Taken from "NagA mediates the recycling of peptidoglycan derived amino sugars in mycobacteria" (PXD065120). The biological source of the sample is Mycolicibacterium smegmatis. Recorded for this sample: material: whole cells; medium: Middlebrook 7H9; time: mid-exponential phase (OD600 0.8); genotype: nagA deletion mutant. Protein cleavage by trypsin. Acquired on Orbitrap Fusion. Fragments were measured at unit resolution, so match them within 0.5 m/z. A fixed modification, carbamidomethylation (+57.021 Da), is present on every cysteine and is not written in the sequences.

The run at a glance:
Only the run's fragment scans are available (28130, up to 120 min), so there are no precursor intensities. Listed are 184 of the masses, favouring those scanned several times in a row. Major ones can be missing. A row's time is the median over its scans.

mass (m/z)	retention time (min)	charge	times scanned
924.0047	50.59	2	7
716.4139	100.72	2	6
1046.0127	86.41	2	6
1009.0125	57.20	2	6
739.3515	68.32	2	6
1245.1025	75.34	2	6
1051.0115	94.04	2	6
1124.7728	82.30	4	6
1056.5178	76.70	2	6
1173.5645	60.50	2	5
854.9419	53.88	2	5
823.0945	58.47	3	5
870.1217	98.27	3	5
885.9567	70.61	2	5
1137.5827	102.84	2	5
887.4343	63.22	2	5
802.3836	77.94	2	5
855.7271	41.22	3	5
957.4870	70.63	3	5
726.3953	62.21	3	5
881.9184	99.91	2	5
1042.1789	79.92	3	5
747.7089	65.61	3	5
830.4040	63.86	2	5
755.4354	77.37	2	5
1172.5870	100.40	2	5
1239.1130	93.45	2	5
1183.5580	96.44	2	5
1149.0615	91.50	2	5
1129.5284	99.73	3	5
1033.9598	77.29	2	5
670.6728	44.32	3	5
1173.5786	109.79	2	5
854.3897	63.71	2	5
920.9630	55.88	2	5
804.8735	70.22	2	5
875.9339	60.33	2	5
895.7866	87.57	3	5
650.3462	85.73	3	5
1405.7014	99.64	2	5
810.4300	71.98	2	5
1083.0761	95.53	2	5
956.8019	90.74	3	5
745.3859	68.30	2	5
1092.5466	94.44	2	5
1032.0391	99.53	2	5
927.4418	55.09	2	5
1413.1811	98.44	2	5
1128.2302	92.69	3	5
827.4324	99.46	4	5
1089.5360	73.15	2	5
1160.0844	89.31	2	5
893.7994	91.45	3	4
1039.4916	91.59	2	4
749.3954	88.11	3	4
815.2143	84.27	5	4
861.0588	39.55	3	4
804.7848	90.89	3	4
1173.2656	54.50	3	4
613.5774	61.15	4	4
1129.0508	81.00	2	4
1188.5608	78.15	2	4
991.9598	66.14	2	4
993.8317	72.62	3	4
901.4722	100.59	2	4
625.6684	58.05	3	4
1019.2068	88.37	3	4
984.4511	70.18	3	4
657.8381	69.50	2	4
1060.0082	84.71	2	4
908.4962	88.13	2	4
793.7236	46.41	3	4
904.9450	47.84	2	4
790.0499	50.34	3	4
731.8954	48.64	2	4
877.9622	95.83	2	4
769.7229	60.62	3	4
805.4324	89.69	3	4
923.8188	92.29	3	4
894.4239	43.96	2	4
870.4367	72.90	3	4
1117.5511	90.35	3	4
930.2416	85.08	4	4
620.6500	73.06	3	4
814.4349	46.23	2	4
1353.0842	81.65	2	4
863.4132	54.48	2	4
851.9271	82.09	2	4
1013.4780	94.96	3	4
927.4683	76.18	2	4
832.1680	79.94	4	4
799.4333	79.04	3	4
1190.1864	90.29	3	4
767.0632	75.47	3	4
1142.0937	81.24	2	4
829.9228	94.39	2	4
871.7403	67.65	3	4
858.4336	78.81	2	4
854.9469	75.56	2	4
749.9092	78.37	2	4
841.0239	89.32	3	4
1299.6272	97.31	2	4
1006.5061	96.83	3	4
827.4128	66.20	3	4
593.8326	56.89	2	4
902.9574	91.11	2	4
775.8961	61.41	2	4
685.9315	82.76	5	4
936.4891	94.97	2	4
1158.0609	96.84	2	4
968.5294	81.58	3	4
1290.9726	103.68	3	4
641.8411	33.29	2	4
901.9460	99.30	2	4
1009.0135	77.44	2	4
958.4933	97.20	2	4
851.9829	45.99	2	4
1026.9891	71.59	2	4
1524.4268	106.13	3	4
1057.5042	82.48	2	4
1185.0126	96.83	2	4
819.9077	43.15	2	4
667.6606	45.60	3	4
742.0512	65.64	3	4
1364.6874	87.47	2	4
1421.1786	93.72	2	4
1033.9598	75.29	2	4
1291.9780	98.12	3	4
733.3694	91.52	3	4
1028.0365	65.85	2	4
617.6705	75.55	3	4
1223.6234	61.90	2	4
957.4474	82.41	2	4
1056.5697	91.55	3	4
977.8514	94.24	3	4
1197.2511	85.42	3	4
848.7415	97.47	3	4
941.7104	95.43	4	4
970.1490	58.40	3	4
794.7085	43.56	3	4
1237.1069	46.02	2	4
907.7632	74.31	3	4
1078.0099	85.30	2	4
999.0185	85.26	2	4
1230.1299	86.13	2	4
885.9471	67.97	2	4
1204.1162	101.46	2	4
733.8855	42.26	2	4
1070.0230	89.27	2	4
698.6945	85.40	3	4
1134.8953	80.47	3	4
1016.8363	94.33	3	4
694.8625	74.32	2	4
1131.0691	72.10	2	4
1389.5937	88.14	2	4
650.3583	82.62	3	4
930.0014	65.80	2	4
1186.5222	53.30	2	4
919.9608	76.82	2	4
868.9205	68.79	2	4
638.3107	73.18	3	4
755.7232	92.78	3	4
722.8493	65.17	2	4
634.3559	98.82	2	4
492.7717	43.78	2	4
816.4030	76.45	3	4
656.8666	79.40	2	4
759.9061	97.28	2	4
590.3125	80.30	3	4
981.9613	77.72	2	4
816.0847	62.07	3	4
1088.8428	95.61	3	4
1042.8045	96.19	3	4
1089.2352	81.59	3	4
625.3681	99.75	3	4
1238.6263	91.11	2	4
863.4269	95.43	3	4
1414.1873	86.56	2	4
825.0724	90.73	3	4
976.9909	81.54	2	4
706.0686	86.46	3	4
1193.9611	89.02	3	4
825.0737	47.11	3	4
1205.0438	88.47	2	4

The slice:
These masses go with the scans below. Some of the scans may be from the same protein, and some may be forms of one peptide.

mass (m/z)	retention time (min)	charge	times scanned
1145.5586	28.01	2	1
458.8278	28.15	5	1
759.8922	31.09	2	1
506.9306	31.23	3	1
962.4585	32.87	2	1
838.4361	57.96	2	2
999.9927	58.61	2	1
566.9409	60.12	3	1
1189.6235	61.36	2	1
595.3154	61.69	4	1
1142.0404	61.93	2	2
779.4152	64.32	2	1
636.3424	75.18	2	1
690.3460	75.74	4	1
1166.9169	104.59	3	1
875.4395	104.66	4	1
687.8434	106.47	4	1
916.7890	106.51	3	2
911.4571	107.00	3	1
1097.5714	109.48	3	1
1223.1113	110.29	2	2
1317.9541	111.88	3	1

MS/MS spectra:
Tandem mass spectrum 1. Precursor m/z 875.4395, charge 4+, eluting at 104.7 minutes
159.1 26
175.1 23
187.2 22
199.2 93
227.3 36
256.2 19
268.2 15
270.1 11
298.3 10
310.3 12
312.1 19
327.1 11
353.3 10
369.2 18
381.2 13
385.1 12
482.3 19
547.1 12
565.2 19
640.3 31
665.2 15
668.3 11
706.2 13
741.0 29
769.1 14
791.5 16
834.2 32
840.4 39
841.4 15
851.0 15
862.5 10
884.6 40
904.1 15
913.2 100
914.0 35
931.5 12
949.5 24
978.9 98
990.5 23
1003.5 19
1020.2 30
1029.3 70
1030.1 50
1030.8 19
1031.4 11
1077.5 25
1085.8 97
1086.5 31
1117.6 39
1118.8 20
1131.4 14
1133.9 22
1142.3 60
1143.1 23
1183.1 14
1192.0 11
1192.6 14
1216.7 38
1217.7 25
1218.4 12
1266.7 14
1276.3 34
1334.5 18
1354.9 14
Interpretation: LIASENYASPAVLLTMGTWFSDKYAEGTIGHR, 99%
Source protein: Serine hydroxymethyltransferase (glyA, A0R2V7)
Assignments: y(1)+ 175.1 | y(2)+ 312.1 | y(3)+ 369.2 | y(4)+ 482.3 | y(6)+ 640.3 | y(8)+ 840.4 | y(9)+ 1003.5 | y(10)+ 1131.4 | y(13)++ 741.0 | y(14)++ 834.2 | y(15)++ 884.6 | y(16)++ 913.2 | y(17)++ 978.9 | y(18)++ 1029.3 | y(19)++ 1085.8 | y(20)++ 1142.3 | y(21)++ 1192.0 | y(23)+++ 851.0 | y(25)++ 1354.9 | b(2)+ 227.3 | b(3)+ 298.3 | b(7)+ 791.5 | b(8)+ 862.5 | b(9)+ 949.5 | b(11)+ 1117.6 | b(12)+ 1216.7 | y(22)-H2O++ 1218.4 | y(23)-H2O++ 1266.7 | b(9)-H2O+ 931.5 | a(2)+ 199.2 | a(3)+ 270.1 | b(4)+ or y(7)++ 385.1 | immonium W 159.1 | y(8)+ isotope 841.4 | b(11)+ isotope 1118.8 | b(12)+ isotope 1217.7

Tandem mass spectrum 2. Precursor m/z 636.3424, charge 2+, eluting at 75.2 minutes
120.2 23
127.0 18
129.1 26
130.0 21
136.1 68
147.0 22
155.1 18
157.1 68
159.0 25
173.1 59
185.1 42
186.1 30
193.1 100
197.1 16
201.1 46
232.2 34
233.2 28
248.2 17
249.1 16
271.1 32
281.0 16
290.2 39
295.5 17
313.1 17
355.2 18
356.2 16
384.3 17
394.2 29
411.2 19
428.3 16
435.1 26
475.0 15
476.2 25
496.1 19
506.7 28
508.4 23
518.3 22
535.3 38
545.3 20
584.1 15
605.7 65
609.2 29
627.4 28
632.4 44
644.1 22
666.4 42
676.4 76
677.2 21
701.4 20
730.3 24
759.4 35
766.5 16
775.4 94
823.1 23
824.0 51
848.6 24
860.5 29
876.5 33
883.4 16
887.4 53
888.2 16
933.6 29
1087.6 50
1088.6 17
Interpretation: AIGPGTVAEIMGR, 99%
Source protein: Probable nitronate monooxygenase (MSMEG_4971, A0R234)
Assignments: y(2)+ 232.2 | y(4)+ 476.2 | y(6)+ 676.4 | y(7)+ 775.4 | y(8)+ 876.5 | y(9)+ 933.6 | y(11)+ 1087.6 | b(2)+ 185.1 | a(2)+ or y(1)-H2O+ 157.1 | p-H2O++ 627.4 | y(6)+ isotope 677.2 | y(11)+ isotope 1088.6

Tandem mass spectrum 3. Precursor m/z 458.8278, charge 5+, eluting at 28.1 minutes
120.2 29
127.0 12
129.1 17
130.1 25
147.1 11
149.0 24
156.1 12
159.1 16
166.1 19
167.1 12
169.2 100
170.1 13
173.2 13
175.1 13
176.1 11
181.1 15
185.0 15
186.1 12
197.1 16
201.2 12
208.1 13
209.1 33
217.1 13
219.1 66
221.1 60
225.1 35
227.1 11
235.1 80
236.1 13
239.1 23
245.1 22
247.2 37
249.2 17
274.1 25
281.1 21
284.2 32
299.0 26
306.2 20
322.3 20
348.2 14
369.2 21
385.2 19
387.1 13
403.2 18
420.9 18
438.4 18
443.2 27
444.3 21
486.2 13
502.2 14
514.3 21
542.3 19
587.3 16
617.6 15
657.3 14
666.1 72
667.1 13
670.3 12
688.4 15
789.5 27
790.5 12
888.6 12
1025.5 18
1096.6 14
Interpretation: VFTGDEDPVPHAHVTTTTTHK, 99%
Source protein: Serine hydroxymethyltransferase (glyA, A0R2V7)
Assignments: y(1)+ 147.1 | y(2)+ 284.2 | y(3)+ 385.2 | y(4)+ 486.2 | y(5)+ 587.3 | y(6)+ 688.4 | y(7)+ 789.5 | y(8)+ 888.6 | y(9)+ 1025.5 | y(10)+ 1096.6 | y(11)++ 617.6 | y(12)++ 666.1 | b(2)+ 247.2 | b(3)+ 348.2 | y(1)-H2O+ 129.1 | y(1)-NH3+ 130.1 | b(4)-H2O+ 387.1 | b(5)-H2O+ 502.2 | a(2)+ 219.1 | immonium F 120.2 | y(7)+ isotope 790.5

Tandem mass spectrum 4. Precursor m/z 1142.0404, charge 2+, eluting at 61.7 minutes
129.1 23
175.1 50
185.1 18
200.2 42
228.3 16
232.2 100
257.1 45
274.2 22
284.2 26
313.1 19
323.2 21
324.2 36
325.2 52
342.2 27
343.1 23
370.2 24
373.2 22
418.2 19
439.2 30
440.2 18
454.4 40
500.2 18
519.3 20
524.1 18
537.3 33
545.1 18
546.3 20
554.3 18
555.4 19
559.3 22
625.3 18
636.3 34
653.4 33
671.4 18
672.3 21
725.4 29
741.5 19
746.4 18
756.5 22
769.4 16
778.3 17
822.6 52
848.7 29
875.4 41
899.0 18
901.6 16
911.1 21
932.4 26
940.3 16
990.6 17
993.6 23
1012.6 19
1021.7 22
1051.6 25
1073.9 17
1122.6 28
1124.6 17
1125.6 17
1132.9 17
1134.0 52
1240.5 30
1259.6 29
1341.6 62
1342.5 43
Interpretation: QAGITTVATVTSYDEAEQADGR, 99%
Source protein: Probable nitronate monooxygenase (MSMEG_4971, A0R234)
Assignments: y(1)+ 175.1 | y(2)+ 232.2 | y(4)+ 418.2 | y(5)+ 546.3 | y(7)+ 746.4 | y(8)+ 875.4 | y(9)+ 990.6 | y(11)+ 1240.5 | y(12)+ 1341.6 | b(2)+ 200.2 | b(3)+ 257.1 | b(4)+ 370.2 | b(7)+ 671.4 | b(5)-NH3+ 454.4 | b(6)-H2O+ 554.3 | b(6)-NH3+ 555.4 | b(7)-H2O+ 653.4 | b(8)-NH3+ 725.4 | a(4)+ 342.2 | p-H2O++ 1132.9 | p-NH3++ 1134.0 | y(12)+ isotope 1342.5

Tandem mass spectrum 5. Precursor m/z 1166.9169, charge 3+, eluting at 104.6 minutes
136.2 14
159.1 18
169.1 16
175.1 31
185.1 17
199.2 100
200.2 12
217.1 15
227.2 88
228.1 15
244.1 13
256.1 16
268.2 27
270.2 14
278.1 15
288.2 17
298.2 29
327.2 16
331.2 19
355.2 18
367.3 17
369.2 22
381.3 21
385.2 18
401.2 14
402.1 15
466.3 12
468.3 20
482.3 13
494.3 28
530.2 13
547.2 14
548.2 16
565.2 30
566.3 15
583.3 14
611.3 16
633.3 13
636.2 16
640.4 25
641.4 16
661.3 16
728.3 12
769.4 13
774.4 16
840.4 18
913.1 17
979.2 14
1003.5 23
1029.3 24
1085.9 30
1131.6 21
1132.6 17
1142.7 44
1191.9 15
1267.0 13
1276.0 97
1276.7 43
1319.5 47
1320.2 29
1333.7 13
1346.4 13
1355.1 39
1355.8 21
The same neutral mass as scan 1, at another charge and at about the same time. Recurring here: scan 1's y(8)+, y(9)+, y(10)+, y(16)++, y(18)++, y(19)++, y(21)++ and y(25)++.
Interpretation: LIASENYASPAVLLTMGTWFSDKYAEGTIGHR, 99%
Source protein: Serine hydroxymethyltransferase (glyA, A0R2V7)
Assignments: y(1)+ 175.1 | y(3)+ 369.2 | y(3)++ 185.1 | y(4)+ 482.3 | y(5)+ 583.3 | y(6)+ 640.4 | y(7)+ 769.4 | y(8)+ 840.4 | y(9)+ 1003.5 | y(10)+ 1131.6 | y(12)+ 1333.7 | y(16)++ 913.1 | y(18)++ 1029.3 | y(19)++ 1085.9 | y(21)++ 1191.9 | y(23)++ 1276.0 | y(24)++ 1319.5 | y(25)++ 1355.1 | b(2)+ 227.2 | b(3)+ 298.2 | b(4)+ 385.2 | b(4)-H2O+ 367.3 | b(6)-NH3+ 611.3 | b(7)-NH3+ 774.4 | a(2)+ 199.2 | a(3)+ 270.2 | immonium Y 136.2 | immonium W 159.1 | y(10)+ isotope 1132.6

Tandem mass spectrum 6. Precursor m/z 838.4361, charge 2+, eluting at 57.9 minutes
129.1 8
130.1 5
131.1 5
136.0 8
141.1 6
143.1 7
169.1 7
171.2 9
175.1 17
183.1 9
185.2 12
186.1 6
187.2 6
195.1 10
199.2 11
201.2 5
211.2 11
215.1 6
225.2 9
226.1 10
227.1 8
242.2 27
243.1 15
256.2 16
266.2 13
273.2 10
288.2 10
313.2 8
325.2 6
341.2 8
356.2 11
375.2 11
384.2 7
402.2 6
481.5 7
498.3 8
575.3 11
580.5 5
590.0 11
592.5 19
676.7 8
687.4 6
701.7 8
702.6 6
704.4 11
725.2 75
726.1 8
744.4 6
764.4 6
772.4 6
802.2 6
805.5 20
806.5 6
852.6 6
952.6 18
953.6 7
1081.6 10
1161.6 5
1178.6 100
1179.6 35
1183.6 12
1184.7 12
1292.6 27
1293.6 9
Interpretation: AALQNPEFTETVVTR, 99%
Source protein: Probable nitronate monooxygenase (MSMEG_4971, A0R234)
Assignments: y(1)+ 175.1 | y(3)+ 375.2 | y(5)+ 575.3 | y(6)+ 704.4 | y(7)+ 805.5 | y(8)+ 952.6 | y(9)+ 1081.6 | y(10)+ 1178.6 | y(10)++ 590.0 | y(11)+ 1292.6 | b(2)+ 143.1 | b(3)+ 256.2 | b(4)+ 384.2 | b(5)+ 498.3 | y(6)-NH3+ 687.4 | y(10)-NH3+ 1161.6 | b(11)-H2O+ 1184.7 | a(4)+ 356.2 | y(7)+ isotope 806.5 | y(8)+ isotope 953.6 | y(10)+ isotope 1179.6 | y(11)+ isotope 1293.6

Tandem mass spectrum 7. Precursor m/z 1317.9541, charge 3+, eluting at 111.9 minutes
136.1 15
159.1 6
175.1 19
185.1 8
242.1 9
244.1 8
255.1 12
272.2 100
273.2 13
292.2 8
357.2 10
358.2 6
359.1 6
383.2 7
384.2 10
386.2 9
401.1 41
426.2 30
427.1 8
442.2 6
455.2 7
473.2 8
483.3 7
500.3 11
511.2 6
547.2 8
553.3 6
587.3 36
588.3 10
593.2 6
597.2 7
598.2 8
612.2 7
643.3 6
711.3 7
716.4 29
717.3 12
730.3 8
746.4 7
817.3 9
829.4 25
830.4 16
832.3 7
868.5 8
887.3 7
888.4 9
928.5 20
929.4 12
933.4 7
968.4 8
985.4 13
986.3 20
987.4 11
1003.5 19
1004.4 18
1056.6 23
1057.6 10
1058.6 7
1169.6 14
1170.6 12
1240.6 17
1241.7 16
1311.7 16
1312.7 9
Interpretation: AADPSSNSSSVPAANGADYADTASAAYQAALQVIESVEPR, 90%
Source protein: Serine hydroxymethyltransferase (glyA, A0R2V7)
Assignments: y(1)+ 175.1 | y(2)+ 272.2 | y(3)+ 401.1 | y(4)+ 500.3 | y(5)+ 587.3 | y(6)+ 716.4 | y(7)+ 829.4 | y(8)+ 928.5 | y(9)+ 1056.6 | y(10)+ 1169.6 | y(11)+ 1240.6 | y(12)+ 1311.7 | b(5)+ 442.2 | b(7)+ 643.3 | b(8)+ 730.3 | b(9)+ 817.3 | b(11)+ 1003.5 | y(2)-NH3+ 255.1 | y(3)-H2O+ 383.2 | y(3)-NH3+ 384.2 | y(4)-NH3+ 483.3 | b(6)-H2O+ 511.2 | b(10)-NH3+ 887.3 | b(11)-H2O+ 985.4 | b(11)-NH3+ 986.3 | immonium Y 136.1 | y(5)+ isotope 588.3 | y(6)+ isotope 717.3 | y(7)+ isotope 830.4 | y(8)+ isotope 929.4 | b(11)-NH3+ isotope 987.4 | y(9)+ isotope 1057.6 | y(10)+ isotope 1170.6 | y(11)+ isotope 1241.7 | y(12)+ isotope 1312.7

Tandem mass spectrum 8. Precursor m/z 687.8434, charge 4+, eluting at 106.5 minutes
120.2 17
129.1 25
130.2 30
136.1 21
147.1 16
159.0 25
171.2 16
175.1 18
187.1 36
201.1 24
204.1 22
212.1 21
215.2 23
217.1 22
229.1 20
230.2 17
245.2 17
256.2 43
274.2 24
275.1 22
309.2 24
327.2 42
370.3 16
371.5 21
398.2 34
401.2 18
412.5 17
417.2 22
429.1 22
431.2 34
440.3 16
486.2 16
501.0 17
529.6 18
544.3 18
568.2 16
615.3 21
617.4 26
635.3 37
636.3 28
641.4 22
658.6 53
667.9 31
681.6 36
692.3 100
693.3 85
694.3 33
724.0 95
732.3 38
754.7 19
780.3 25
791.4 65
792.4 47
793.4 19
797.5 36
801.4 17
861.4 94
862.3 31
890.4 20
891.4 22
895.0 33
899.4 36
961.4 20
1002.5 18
Interpretation: M(ox)REIADEVGATLMVDMAHFAGLVAGK, 99%
Source protein: Serine hydroxymethyltransferase (glyA, A0R2V7)
Assignments: y(1)+ 147.1 | y(2)+ 204.1 | y(6)+ 544.3 | y(7)+ 615.3 | y(9)+ 899.4 | y(13)++ 658.6 | y(14)++ 724.0 | y(15)++ 780.3 | y(18)++ 895.0 | b(3)++ 217.1 | b(5)+ 617.4 | b(5)++ 309.2 | b(6)+ 732.3 | b(7)+ 861.4 | b(7)++ 431.2 | b(16)++ 890.4 | y(1)-H2O+ 129.1 | immonium F 120.2 | b(7)+ isotope 862.3

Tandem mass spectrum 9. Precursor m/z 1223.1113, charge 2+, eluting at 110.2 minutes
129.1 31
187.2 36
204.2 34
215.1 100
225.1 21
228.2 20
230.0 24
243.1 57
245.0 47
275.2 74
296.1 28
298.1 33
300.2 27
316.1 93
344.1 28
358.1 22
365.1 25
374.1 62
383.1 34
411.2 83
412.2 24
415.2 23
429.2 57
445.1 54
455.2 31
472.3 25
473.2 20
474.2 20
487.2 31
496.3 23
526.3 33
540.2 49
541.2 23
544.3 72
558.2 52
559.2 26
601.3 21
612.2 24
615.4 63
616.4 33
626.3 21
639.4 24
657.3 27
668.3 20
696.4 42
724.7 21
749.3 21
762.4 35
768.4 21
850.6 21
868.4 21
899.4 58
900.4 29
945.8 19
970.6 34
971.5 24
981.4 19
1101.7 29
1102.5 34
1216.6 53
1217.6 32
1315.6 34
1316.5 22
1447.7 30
Against scan 8, this peptide measures about 303.14 Da lighter. The peaks in common include that scan's y(2)+, y(6)+, y(7)+ and y(9)+. Moved by the same mass: scan 8's b(6)+ to 429.2 (b(4)+ here), b(7)+ to 558.2 (b(5)+ here).
Interpretation: EIADEVGATLMVDMAHFAGLVAGK, 99%
Source protein: Serine hydroxymethyltransferase (glyA, A0R2V7)
Assignments: y(2)+ 204.2 | y(3)+ 275.2 | y(4)+ 374.1 | y(5)+ 487.2 | y(6)+ 544.3 | y(7)+ 615.4 | y(8)+ 762.4 | y(9)+ 899.4 | y(10)+ 970.6 | y(11)+ 1101.7 | y(12)+ 1216.6 | y(13)+ 1315.6 | b(2)+ 243.1 | b(4)+ 429.2 | b(5)+ 558.2 | b(6)+ 657.3 | y(1)-H2O+ 129.1 | y(6)-H2O+ 526.3 | b(2)-H2O+ 225.1 | b(3)-H2O+ 296.1 | b(4)-H2O+ 411.2 | b(5)-H2O+ 540.2 | b(6)-H2O+ 639.4 | b(7)-H2O+ 696.4 | b(9)-H2O+ 868.4 | b(10)-H2O+ 981.4 | a(2)+ 215.1 | a(14)+ 1447.7 | a(11)+ or y(22)++ 1102.5 | b(4)-H2O+ isotope 412.2 | b(5)-H2O+ isotope 541.2 | b(5)+ isotope 559.2 | y(7)+ isotope 616.4 | y(9)+ isotope 900.4 | y(12)+ isotope 1217.6 | y(13)+ isotope 1316.5

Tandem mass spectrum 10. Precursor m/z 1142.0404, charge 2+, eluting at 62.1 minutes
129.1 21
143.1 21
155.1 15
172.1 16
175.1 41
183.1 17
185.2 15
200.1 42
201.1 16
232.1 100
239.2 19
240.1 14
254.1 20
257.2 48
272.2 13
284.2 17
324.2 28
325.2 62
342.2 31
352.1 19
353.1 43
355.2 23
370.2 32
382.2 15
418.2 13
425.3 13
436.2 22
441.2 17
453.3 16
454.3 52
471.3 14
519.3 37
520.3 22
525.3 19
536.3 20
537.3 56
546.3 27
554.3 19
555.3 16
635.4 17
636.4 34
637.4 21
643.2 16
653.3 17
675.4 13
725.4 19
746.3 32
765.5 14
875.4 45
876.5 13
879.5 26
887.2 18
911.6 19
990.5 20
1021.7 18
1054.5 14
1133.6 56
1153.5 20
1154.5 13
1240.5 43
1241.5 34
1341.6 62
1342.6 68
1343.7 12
Same precursor as scan 4 and at about the same time. The peaks in common include scan 4's y(2)+, y(4)+, y(5)+, y(7)+, y(8)+, y(9)+, y(11)+ and y(12)+.
Interpretation: QAGITTVATVTSYDEAEQADGR, 99%
Source protein: Probable nitronate monooxygenase (MSMEG_4971, A0R234)
Assignments: y(1)+ 175.1 | y(2)+ 232.1 | y(4)+ 418.2 | y(5)+ 546.3 | y(6)+ 675.4 | y(7)+ 746.3 | y(8)+ 875.4 | y(9)+ 990.5 | y(10)+ 1153.5 | y(11)+ 1240.5 | y(12)+ 1341.6 | b(2)+ 200.1 | b(3)+ 257.2 | b(4)+ 370.2 | b(5)+ 471.3 | b(2)-NH3+ 183.1 | b(3)-H2O+ 239.2 | b(4)-H2O+ 352.1 | b(4)-NH3+ 353.1 | b(5)-H2O+ 453.3 | b(5)-NH3+ 454.3 | b(6)-H2O+ 554.3 | b(7)-H2O+ 653.3 | b(8)-NH3+ 725.4 | a(2)+ 172.1 | a(4)+ 342.2 | y(8)+ isotope 876.5 | y(10)+ isotope 1154.5 | y(11)+ isotope 1241.5

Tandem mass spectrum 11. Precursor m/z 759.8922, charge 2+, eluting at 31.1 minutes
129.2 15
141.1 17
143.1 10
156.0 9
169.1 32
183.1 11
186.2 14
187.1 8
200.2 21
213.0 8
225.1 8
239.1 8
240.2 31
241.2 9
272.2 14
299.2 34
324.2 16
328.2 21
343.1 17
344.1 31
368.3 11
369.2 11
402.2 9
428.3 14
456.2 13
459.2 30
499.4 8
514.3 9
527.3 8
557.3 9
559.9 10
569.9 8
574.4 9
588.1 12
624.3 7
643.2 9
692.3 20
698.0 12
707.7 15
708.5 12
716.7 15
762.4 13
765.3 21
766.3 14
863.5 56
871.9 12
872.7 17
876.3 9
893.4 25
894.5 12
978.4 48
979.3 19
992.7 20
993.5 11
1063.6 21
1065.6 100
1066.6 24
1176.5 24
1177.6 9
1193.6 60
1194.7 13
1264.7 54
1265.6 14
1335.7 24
Interpretation: GVDALAVQGPNAGGHR, 90%
Source protein: Probable nitronate monooxygenase (MSMEG_4971, A0R234)
Assignments: y(8)+ 765.3 | y(9)+ 893.4 | y(10)+ 992.7 | y(11)+ 1063.6 | y(12)+ 1176.5 | y(13)++ 624.3 | b(3)+ 272.2 | b(4)+ 343.1 | b(5)+ 456.2 | b(6)+ 527.3 | a(2)+ 129.2 | a(5)+ 428.3 | a(6)+ 499.4 | y(9)+ isotope 894.5 | y(10)+ isotope 993.5 | y(12)+ isotope 1177.6

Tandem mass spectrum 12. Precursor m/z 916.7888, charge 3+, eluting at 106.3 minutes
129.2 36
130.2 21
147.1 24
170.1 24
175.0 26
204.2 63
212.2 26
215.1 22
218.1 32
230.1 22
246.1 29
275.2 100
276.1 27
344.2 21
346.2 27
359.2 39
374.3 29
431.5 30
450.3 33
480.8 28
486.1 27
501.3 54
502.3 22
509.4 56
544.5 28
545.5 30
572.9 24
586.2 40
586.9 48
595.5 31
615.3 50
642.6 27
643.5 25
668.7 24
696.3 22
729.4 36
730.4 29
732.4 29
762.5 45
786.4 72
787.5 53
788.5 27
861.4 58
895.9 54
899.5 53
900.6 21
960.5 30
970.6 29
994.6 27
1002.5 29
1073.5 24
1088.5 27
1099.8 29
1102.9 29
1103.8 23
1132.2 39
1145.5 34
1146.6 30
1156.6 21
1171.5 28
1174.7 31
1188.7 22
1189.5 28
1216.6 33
Same neutral mass as scan 8, in a different charge state and at about the same time. Shared peaks include scan 8's b(6)+, b(7)+, b(7)++, y(1)+, y(2)+, y(6)+, y(7)+ and y(9)+.
Interpretation: M(ox)REIADEVGATLMVDMAHFAGLVAGK, 99%
Source protein: Serine hydroxymethyltransferase (glyA, A0R2V7)
Assignments: y(1)+ 147.1 | y(2)+ 204.2 | y(3)+ 275.2 | y(4)+ 374.3 | y(6)+ 544.5 | y(7)+ 615.3 | y(8)+ 762.5 | y(9)+ 899.5 | y(9)++ 450.3 | y(10)+ 970.6 | y(12)+ 1216.6 | b(6)+ 732.4 | b(7)+ 861.4 | b(7)++ 431.5 | b(8)+ 960.5 | b(8)++ 480.8 | b(9)++ 509.4 | b(10)+ 1088.5 | b(11)+ 1189.5 | b(11)++ 595.5 | b(20)++ 1102.9 | y(1)-H2O+ 129.2 | b(11)-H2O+ 1171.5 | y(9)+ isotope 900.6

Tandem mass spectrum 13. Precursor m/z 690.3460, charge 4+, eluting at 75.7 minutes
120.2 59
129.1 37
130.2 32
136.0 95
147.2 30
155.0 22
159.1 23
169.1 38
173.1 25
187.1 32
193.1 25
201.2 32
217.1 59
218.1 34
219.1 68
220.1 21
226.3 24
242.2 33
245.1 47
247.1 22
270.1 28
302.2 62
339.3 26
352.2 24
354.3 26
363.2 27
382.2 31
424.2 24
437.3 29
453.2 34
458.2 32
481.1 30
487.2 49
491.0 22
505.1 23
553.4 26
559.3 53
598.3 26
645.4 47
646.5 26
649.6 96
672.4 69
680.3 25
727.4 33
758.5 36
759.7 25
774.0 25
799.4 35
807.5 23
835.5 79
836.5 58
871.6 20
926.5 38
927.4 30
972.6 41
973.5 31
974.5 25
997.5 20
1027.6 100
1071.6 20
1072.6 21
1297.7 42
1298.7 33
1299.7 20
Interpretation: FVVDHEAQAPFGYPEVHYLTSPVR, 99%
Source protein: Probable nitronate monooxygenase (MSMEG_4971, A0R234)
Assignments: y(4)+ 458.2 | y(5)+ 559.3 | y(6)+ 672.4 | y(7)+ 835.5 | y(8)+ 972.6 | y(9)+ 1071.6 | y(11)+ 1297.7 | b(2)+ 247.1 | b(5)+ 598.3 | b(6)+ 727.4 | b(8)+ 926.5 | b(9)+ 997.5 | y(3)-NH3+ 354.3 | a(2)+ 219.1 | y(11)++ or b(12)++ 649.6 | immonium F 120.2 | immonium Y 136.0 | y(8)+ isotope 973.5 | y(11)+ isotope 1298.7

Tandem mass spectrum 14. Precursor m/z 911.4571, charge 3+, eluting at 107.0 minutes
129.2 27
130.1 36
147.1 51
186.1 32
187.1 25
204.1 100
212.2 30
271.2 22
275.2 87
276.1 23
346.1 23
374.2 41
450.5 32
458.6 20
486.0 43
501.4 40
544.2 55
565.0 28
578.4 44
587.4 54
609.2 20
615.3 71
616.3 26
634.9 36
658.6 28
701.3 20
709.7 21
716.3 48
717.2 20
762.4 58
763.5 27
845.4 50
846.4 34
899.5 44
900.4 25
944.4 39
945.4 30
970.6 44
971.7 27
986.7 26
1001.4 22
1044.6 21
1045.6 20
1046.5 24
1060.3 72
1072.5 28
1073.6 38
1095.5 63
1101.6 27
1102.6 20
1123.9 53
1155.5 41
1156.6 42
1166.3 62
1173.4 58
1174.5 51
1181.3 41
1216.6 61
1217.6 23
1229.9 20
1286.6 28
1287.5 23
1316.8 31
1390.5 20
Against scan 8, this peptide measures about 16.00 Da lighter. Shared peaks include scan 8's y(1)+, y(2)+, y(6)+, y(7)+, y(9)+ and y(13)++. Moved by the same mass: scan 8's b(6)+ to 716.3, b(7)+ to 845.4.
Interpretation: MREIADEVGATLMVDMAHFAGLVAGK, 99%
Source protein: Serine hydroxymethyltransferase (glyA, A0R2V7)
Assignments: y(1)+ 147.1 | y(2)+ 204.1 | y(3)+ 275.2 | y(4)+ 374.2 | y(6)+ 544.2 | y(7)+ 615.3 | y(8)+ 762.4 | y(9)+ 899.5 | y(9)++ 450.5 | y(10)+ 970.6 | y(11)+ 1101.6 | y(12)+ 1216.6 | y(13)++ 658.6 | b(6)+ 716.3 | b(7)+ 845.4 | b(9)+ 1001.4 | b(9)++ 501.4 | b(10)+ 1072.5 | b(11)+ 1173.4 | b(11)++ 587.4 | b(12)+ 1286.6 | b(13)++ 709.7 | b(21)++ 1123.9 | b(23)++ 1229.9 | y(2)-H2O+ 186.1 | b(11)-H2O+ 1155.5 | y(1)-H2O+ or y(3)-H2O++ 129.2 | b(8)+ or y(19)++ 944.4 | y(7)+ isotope 616.3 | b(6)+ isotope 717.2 | y(8)+ isotope 763.5 | b(7)+ isotope 846.4 | y(9)+ isotope 900.4 | y(10)+ isotope 971.7 | y(11)+ isotope 1102.6 | b(11)+ isotope 1174.5 | y(12)+ isotope 1217.6 | b(12)+ isotope 1287.5

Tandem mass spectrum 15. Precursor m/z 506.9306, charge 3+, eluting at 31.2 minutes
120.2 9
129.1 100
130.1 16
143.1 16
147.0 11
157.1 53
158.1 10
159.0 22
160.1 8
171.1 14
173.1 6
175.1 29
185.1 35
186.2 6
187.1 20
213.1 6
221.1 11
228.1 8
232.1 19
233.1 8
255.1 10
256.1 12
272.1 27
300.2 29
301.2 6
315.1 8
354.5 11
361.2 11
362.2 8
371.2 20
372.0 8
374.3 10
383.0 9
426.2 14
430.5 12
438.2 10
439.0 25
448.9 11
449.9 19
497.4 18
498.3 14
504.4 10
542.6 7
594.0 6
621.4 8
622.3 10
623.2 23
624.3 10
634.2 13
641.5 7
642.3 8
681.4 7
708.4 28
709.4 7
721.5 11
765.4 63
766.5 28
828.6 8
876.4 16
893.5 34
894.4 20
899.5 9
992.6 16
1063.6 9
The same neutral mass as scan 11, in a different charge state and at about the same time. The peaks in common include that scan's b(3)+, y(8)+, y(9)+, y(10)+ and y(11)+.
Interpretation: GVDALAVQGPNAGGHR, 99%
Source protein: Probable nitronate monooxygenase (MSMEG_4971, A0R234)
Assignments: y(1)+ 175.1 | y(3)++ 185.1 | y(4)+ 426.2 | y(7)+ 708.4 | y(8)+ 765.4 | y(8)+++ 256.1 | y(9)+ 893.5 | y(10)+ 992.6 | y(11)+ 1063.6 | b(2)+ 157.1 | b(3)+ 272.1 | a(2)+ 129.1 | y(7)+ isotope 709.4 | y(8)+ isotope 766.5 | y(9)+ isotope 894.4

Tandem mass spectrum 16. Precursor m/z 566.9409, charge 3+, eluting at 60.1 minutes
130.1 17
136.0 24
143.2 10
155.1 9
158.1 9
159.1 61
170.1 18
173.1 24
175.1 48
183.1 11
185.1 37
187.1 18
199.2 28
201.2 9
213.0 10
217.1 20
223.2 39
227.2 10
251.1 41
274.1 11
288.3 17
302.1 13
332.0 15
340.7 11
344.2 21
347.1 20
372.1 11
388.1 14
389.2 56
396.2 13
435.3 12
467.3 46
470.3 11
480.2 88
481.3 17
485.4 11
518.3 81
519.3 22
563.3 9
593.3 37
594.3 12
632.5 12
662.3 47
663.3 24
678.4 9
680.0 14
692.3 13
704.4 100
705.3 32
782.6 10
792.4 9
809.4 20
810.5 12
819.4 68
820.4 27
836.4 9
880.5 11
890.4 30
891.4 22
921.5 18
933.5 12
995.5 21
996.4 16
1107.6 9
Interpretation: HINDLSEADWETLR, 99%
Source protein: Serine hydroxymethyltransferase (glyA, A0R2V7)
Assignments: y(1)+ 175.1 | y(2)+ 288.3 | y(3)+ 389.2 | y(4)+ 518.3 | y(5)+ 704.4 | y(6)+ 819.4 | y(7)+ 890.4 | b(2)+ 251.1 | b(3)++ 183.1 | b(4)+ 480.2 | b(5)+ 593.3 | b(6)++ 340.7 | b(7)+ 809.4 | b(8)+ 880.5 | b(9)+ 995.5 | y(1)-NH3+ 158.1 | b(7)-H2O++ 396.2 | a(2)+ 223.2 | immonium W 159.1 | b(4)+ isotope 481.3 | y(4)+ isotope 519.3 | b(5)+ isotope 594.3 | y(5)+ isotope 705.3 | b(7)+ isotope 810.5 | y(6)+ isotope 820.4 | y(7)+ isotope 891.4 | b(9)+ isotope 996.4

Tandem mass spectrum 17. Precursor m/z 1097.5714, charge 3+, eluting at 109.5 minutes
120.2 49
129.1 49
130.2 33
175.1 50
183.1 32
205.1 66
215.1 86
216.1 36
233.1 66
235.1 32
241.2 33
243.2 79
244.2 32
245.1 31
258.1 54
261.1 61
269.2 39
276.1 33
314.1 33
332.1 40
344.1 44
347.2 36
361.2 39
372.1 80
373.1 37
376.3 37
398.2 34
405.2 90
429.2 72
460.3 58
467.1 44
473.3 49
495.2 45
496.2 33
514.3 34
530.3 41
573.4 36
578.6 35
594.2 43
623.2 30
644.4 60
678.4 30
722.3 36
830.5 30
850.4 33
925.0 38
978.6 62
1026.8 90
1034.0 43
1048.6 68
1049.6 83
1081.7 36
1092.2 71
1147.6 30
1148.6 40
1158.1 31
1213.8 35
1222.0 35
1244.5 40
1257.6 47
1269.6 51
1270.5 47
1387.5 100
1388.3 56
Interpretation: ELFGAPYAYVQPHSGIDANLVAFWAILATR, 90%
Source protein: Serine hydroxymethyltransferase (glyA, A0R2V7)
Assignments: y(1)+ 175.1 | y(2)+ 276.1 | y(3)+ 347.2 | y(4)+ 460.3 | y(5)+ 573.4 | y(6)+ 644.4 | y(7)+ 830.5 | y(9)+ 1048.6 | y(10)+ 1147.6 | y(19)++ 1026.8 | y(23)++ 1257.6 | y(25)++ 1387.5 | b(2)+ 243.2 | a(2)+ 215.1 | immonium F 120.2

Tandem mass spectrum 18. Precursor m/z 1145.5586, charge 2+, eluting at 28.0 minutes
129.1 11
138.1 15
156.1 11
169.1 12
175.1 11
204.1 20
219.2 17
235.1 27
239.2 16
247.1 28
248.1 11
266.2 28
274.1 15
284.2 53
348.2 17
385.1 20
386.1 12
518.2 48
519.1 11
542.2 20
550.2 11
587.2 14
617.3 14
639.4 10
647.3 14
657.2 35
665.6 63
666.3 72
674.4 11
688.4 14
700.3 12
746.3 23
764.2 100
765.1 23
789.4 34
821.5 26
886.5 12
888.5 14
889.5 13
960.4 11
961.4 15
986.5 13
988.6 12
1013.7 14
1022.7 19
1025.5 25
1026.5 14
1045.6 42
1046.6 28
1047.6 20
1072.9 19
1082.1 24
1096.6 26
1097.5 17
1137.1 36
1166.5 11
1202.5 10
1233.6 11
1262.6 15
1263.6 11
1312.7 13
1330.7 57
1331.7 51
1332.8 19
Same neutral mass as scan 3, at another charge and at about the same time. Recurring here: that scan's y(5)+, y(6)+, y(7)+, y(8)+, y(9)+, y(10)+, y(11)++ and y(12)++.
Interpretation: VFTGDEDPVPHAHVTTTTTHK, 99%
Source protein: Serine hydroxymethyltransferase (glyA, A0R2V7)
Assignments: y(2)+ 284.2 | y(3)+ 385.1 | y(5)+ 587.2 | y(6)+ 688.4 | y(7)+ 789.4 | y(8)+ 888.5 | y(9)+ 1025.5 | y(10)+ 1096.6 | y(11)+ 1233.6 | y(11)++ 617.3 | y(12)+ 1330.7 | y(12)++ 666.3 | y(15)++ 821.5 | y(19)++ 1022.7 | b(2)+ 247.1 | b(3)+ 348.2 | b(7)+ 764.2 | b(9)+ 960.4 | y(1)-H2O+ 129.1 | y(2)-H2O+ 266.2 | y(12)-H2O+ 1312.7 | b(7)-H2O+ 746.3 | a(2)+ 219.2 | a(11)+ 1166.5 | b(7)+ isotope 765.1 | y(9)+ isotope 1026.5 | y(10)+ isotope 1097.5 | y(12)+ isotope 1331.7

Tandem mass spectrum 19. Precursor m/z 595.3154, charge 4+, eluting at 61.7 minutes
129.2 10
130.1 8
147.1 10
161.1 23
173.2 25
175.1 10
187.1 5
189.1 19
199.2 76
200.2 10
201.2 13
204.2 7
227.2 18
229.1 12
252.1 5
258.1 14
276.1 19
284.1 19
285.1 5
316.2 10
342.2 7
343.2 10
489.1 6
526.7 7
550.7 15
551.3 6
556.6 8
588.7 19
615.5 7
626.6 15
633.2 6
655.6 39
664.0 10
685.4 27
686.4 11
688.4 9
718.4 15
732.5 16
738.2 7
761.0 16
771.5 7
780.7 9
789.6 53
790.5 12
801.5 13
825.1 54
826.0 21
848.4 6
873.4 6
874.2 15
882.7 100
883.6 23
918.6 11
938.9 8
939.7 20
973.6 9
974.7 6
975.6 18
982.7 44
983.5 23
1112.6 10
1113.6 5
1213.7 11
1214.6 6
Interpretation: LLGMSLDAGGHLTHGFRPNISGK, 99%
Source protein: Serine hydroxymethyltransferase (glyA, A0R2V7)
Assignments: y(1)+ 147.1 | y(2)+ 204.2 | y(7)+ 771.5 | y(8)+ 918.6 | y(9)+ 975.6 | y(10)+ 1112.6 | y(11)+ 1213.7 | y(12)++ 664.0 | y(13)++ 732.5 | y(14)++ 761.0 | y(15)++ 789.6 | y(16)++ 825.1 | y(16)+++ 550.7 | y(18)++ 938.9 | y(18)+++ 626.6 | y(19)++ 982.7 | y(19)+++ 655.6 | y(21)+++ 718.4 | b(2)+ 227.2 | b(3)+ 284.1 | b(8)+ 801.5 | y(1)-H2O+ 129.2 | y(2)-NH3+ 187.1 | y(19)-H2O++ 973.6 | a(2)+ 199.2 | y(17)+++ or b(17)+++ 588.7 | y(17)++ or b(17)++ 882.7 | y(10)+ isotope 1113.6 | y(11)+ isotope 1214.6

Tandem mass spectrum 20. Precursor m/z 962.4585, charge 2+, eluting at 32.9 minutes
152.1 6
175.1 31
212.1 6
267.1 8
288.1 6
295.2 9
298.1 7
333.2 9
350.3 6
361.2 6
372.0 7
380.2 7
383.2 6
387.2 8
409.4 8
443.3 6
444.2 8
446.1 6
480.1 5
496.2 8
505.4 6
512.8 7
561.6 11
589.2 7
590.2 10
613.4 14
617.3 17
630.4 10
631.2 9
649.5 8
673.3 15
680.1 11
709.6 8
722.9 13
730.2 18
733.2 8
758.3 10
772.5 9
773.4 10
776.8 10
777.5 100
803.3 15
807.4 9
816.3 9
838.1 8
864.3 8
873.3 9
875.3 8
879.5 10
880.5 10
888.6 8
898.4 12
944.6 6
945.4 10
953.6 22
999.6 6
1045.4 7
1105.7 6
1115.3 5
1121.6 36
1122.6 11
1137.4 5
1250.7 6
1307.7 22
Interpretation: FFNAHGEPVHDELQQR, 99%
Source protein: Transcriptional regulator, DeoR family (MSMEI_5425, I7GEH3)
Assignments: y(1)+ 175.1 | y(5)+ 673.3 | y(8)++ 512.8 | y(9)+ 1121.6 | y(9)++ 561.6 | y(10)+ 1250.7 | y(11)+ 1307.7 | y(12)++ 722.9 | y(13)++ 758.3 | b(2)+ 295.2 | b(3)+ 409.4 | b(4)+ 480.1 | b(5)+ 617.3 | b(7)+ 803.3 | b(9)+ 999.6 | a(2)+ 267.1 | a(5)+ 589.2 | p-H2O++ 953.6 | y(9)+ isotope 1122.6

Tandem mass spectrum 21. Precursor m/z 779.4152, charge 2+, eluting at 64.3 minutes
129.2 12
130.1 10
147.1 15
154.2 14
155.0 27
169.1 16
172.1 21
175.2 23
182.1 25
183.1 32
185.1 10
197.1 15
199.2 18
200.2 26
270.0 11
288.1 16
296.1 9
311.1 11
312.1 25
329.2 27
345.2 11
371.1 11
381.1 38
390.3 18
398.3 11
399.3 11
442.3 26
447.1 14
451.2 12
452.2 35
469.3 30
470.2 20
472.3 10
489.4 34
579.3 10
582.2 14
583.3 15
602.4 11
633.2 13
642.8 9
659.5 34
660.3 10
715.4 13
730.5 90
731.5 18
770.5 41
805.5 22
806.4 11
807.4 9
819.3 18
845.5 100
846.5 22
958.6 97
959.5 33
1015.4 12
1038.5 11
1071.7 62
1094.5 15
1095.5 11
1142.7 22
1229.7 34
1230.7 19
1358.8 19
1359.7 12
Interpretation: QAESALLDAGIVTNR, 99%
Source protein: Serine hydroxymethyltransferase (glyA, A0R2V7)
Assignments: y(1)+ 175.2 | y(3)+ 390.3 | y(4)+ 489.4 | y(5)+ 602.4 | y(6)+ 659.5 | y(7)+ 730.5 | y(8)+ 845.5 | y(9)+ 958.6 | y(10)+ 1071.7 | y(11)+ 1142.7 | y(12)+ 1229.7 | y(13)+ 1358.8 | y(14)++ 715.4 | b(2)+ 200.2 | b(3)+ 329.2 | y(4)-NH3+ 472.3 | b(2)-H2O+ 182.1 | b(2)-NH3+ 183.1 | b(3)-H2O+ 311.1 | b(3)-NH3+ 312.1 | b(4)-H2O+ 398.3 | b(4)-NH3+ 399.3 | b(5)-H2O+ 469.3 | b(6)-H2O+ 582.2 | b(6)-NH3+ 583.3 | a(2)+ 172.1 | p-H2O++ 770.5 | y(6)+ isotope 660.3 | y(7)+ isotope 731.5 | y(8)+ isotope 846.5 | y(9)+ isotope 959.5 | y(12)+ isotope 1230.7 | y(13)+ isotope 1359.7

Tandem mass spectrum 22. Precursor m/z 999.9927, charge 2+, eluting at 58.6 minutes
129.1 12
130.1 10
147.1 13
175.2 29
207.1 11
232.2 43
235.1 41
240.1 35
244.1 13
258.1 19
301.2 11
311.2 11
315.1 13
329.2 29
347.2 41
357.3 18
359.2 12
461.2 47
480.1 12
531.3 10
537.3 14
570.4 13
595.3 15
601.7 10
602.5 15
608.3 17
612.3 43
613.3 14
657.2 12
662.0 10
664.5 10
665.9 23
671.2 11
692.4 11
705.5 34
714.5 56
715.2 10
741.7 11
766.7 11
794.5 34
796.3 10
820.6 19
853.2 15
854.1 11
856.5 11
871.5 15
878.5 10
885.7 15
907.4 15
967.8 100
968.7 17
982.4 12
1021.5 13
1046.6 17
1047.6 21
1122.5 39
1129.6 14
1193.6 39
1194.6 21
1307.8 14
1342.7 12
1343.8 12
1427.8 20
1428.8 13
Interpretation: ASVAAGDPHATNIWAGTGFR, 99%
Source protein: Probable nitronate monooxygenase (MSMEG_4971, A0R234)
Assignments: y(1)+ 175.2 | y(5)+ 537.3 | y(6)+ 608.3 | y(7)+ 794.5 | y(8)+ 907.4 | y(9)+ 1021.5 | y(10)+ 1122.5 | y(11)+ 1193.6 | y(12)++ 665.9 | y(13)+ 1427.8 | y(13)++ 714.5 | y(17)++ 871.5 | b(3)+ 258.1 | b(4)+ 329.2 | y(13)-H2O++ 705.5 | b(3)-H2O+ 240.1 | b(4)-H2O+ 311.2 | a(4)+ 301.2 | y(11)+ isotope 1194.6 | y(13)+ isotope 1428.8

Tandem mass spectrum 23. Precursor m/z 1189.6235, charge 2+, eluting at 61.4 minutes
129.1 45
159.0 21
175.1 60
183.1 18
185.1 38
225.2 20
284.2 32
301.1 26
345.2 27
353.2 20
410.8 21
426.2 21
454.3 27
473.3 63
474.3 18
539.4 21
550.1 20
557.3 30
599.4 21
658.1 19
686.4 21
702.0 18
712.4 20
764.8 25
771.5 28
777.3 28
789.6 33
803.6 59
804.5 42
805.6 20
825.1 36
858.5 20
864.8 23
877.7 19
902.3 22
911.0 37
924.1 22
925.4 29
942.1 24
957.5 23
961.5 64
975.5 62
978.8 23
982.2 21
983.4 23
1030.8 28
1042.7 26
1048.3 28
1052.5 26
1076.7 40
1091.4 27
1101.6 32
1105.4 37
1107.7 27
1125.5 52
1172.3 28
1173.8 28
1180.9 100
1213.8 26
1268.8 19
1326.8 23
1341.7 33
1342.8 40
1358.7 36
The same neutral mass as scan 19, in a different charge state and at about the same time. The peaks in common include that scan's b(3)+, y(7)+, y(9)+, y(11)+, y(15)++ and y(16)++.
Interpretation: LLGMSLDAGGHLTHGFRPNISGK, 90%
Source protein: Serine hydroxymethyltransferase (glyA, A0R2V7)
Assignments: y(7)+ 771.5 | y(9)+ 975.5 | y(11)+ 1213.8 | y(12)+ 1326.8 | y(15)++ 789.6 | y(16)++ 825.1 | y(20)++ 1048.3 | y(21)++ 1076.7 | b(3)+ 284.2 | b(9)+ 858.5 | b(11)+ 1052.5 | y(1)-H2O+ 129.1 | y(9)-H2O+ 957.5 | b(7)-H2O+ 712.4 | p-H2O++ 1180.9

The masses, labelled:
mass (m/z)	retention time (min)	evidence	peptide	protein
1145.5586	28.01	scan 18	VFTGDEDPVPHAHVTTTTTHK	glyA
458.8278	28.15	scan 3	VFTGDEDPVPHAHVTTTTTHK	glyA
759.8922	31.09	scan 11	GVDALAVQGPNAGGHR	Probable nitronate monooxygenase (A0R234)
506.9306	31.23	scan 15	GVDALAVQGPNAGGHR	Probable nitronate monooxygenase (A0R234)
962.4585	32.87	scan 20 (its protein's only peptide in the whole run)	FFNAHGEPVHDELQQR	Transcriptional regulator, DeoR family (I7GEH3) (rests on one peptide)
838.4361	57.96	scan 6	AALQNPEFTETVVTR	Probable nitronate monooxygenase (A0R234)
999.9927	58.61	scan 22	ASVAAGDPHATNIWAGTGFR	Probable nitronate monooxygenase (A0R234)
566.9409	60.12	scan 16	HINDLSEADWETLR	glyA
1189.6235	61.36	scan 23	LLGMSLDAGGHLTHGFRPNISGK	glyA
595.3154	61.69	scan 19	LLGMSLDAGGHLTHGFRPNISGK	glyA
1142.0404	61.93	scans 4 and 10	QAGITTVATVTSYDEAEQADGR	Probable nitronate monooxygenase (A0R234)
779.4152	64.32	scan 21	QAESALLDAGIVTNR	glyA
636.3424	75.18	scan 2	AIGPGTVAEIMGR	Probable nitronate monooxygenase (A0R234)
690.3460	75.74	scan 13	FVVDHEAQAPFGYPEVHYLTSPVR	Probable nitronate monooxygenase (A0R234)
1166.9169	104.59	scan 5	LIASENYASPAVLLTMGTWFSDKYAEGTIGHR	glyA
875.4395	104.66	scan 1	LIASENYASPAVLLTMGTWFSDKYAEGTIGHR	glyA
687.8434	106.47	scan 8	M(ox)REIADEVGATLMVDMAHFAGLVAGK	glyA
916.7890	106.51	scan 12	M(ox)REIADEVGATLMVDMAHFAGLVAGK	glyA
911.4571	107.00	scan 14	MREIADEVGATLMVDMAHFAGLVAGK	glyA
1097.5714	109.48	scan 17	ELFGAPYAYVQPHSGIDANLVAFWAILATR	glyA
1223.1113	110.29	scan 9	EIADEVGATLMVDMAHFAGLVAGK	glyA
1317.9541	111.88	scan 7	AADPSSNSSSVPAANGADYADTASAAYQAALQVIESVEPR	glyA

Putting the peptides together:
- Scans 1, 3, 5, 7, 8, 9, 12, 14, 16, 17, 18, 19, 21 and 23: 9 peptides of Serine hydroxymethyltransferase (glyA, A0R2V7). These scans cover residues 2-41, 59-90, 111-140, 153-166, 174-196, 245-291 and 390-404 of its 490 residues.
- Scans 2, 4, 6, 10, 11, 13, 15 and 22: 6 peptides of Probable nitronate monooxygenase (MSMEG_4971, A0R234). These scans cover residues 143-180, 252-266, 280-303 and 305-337 of its 340 residues.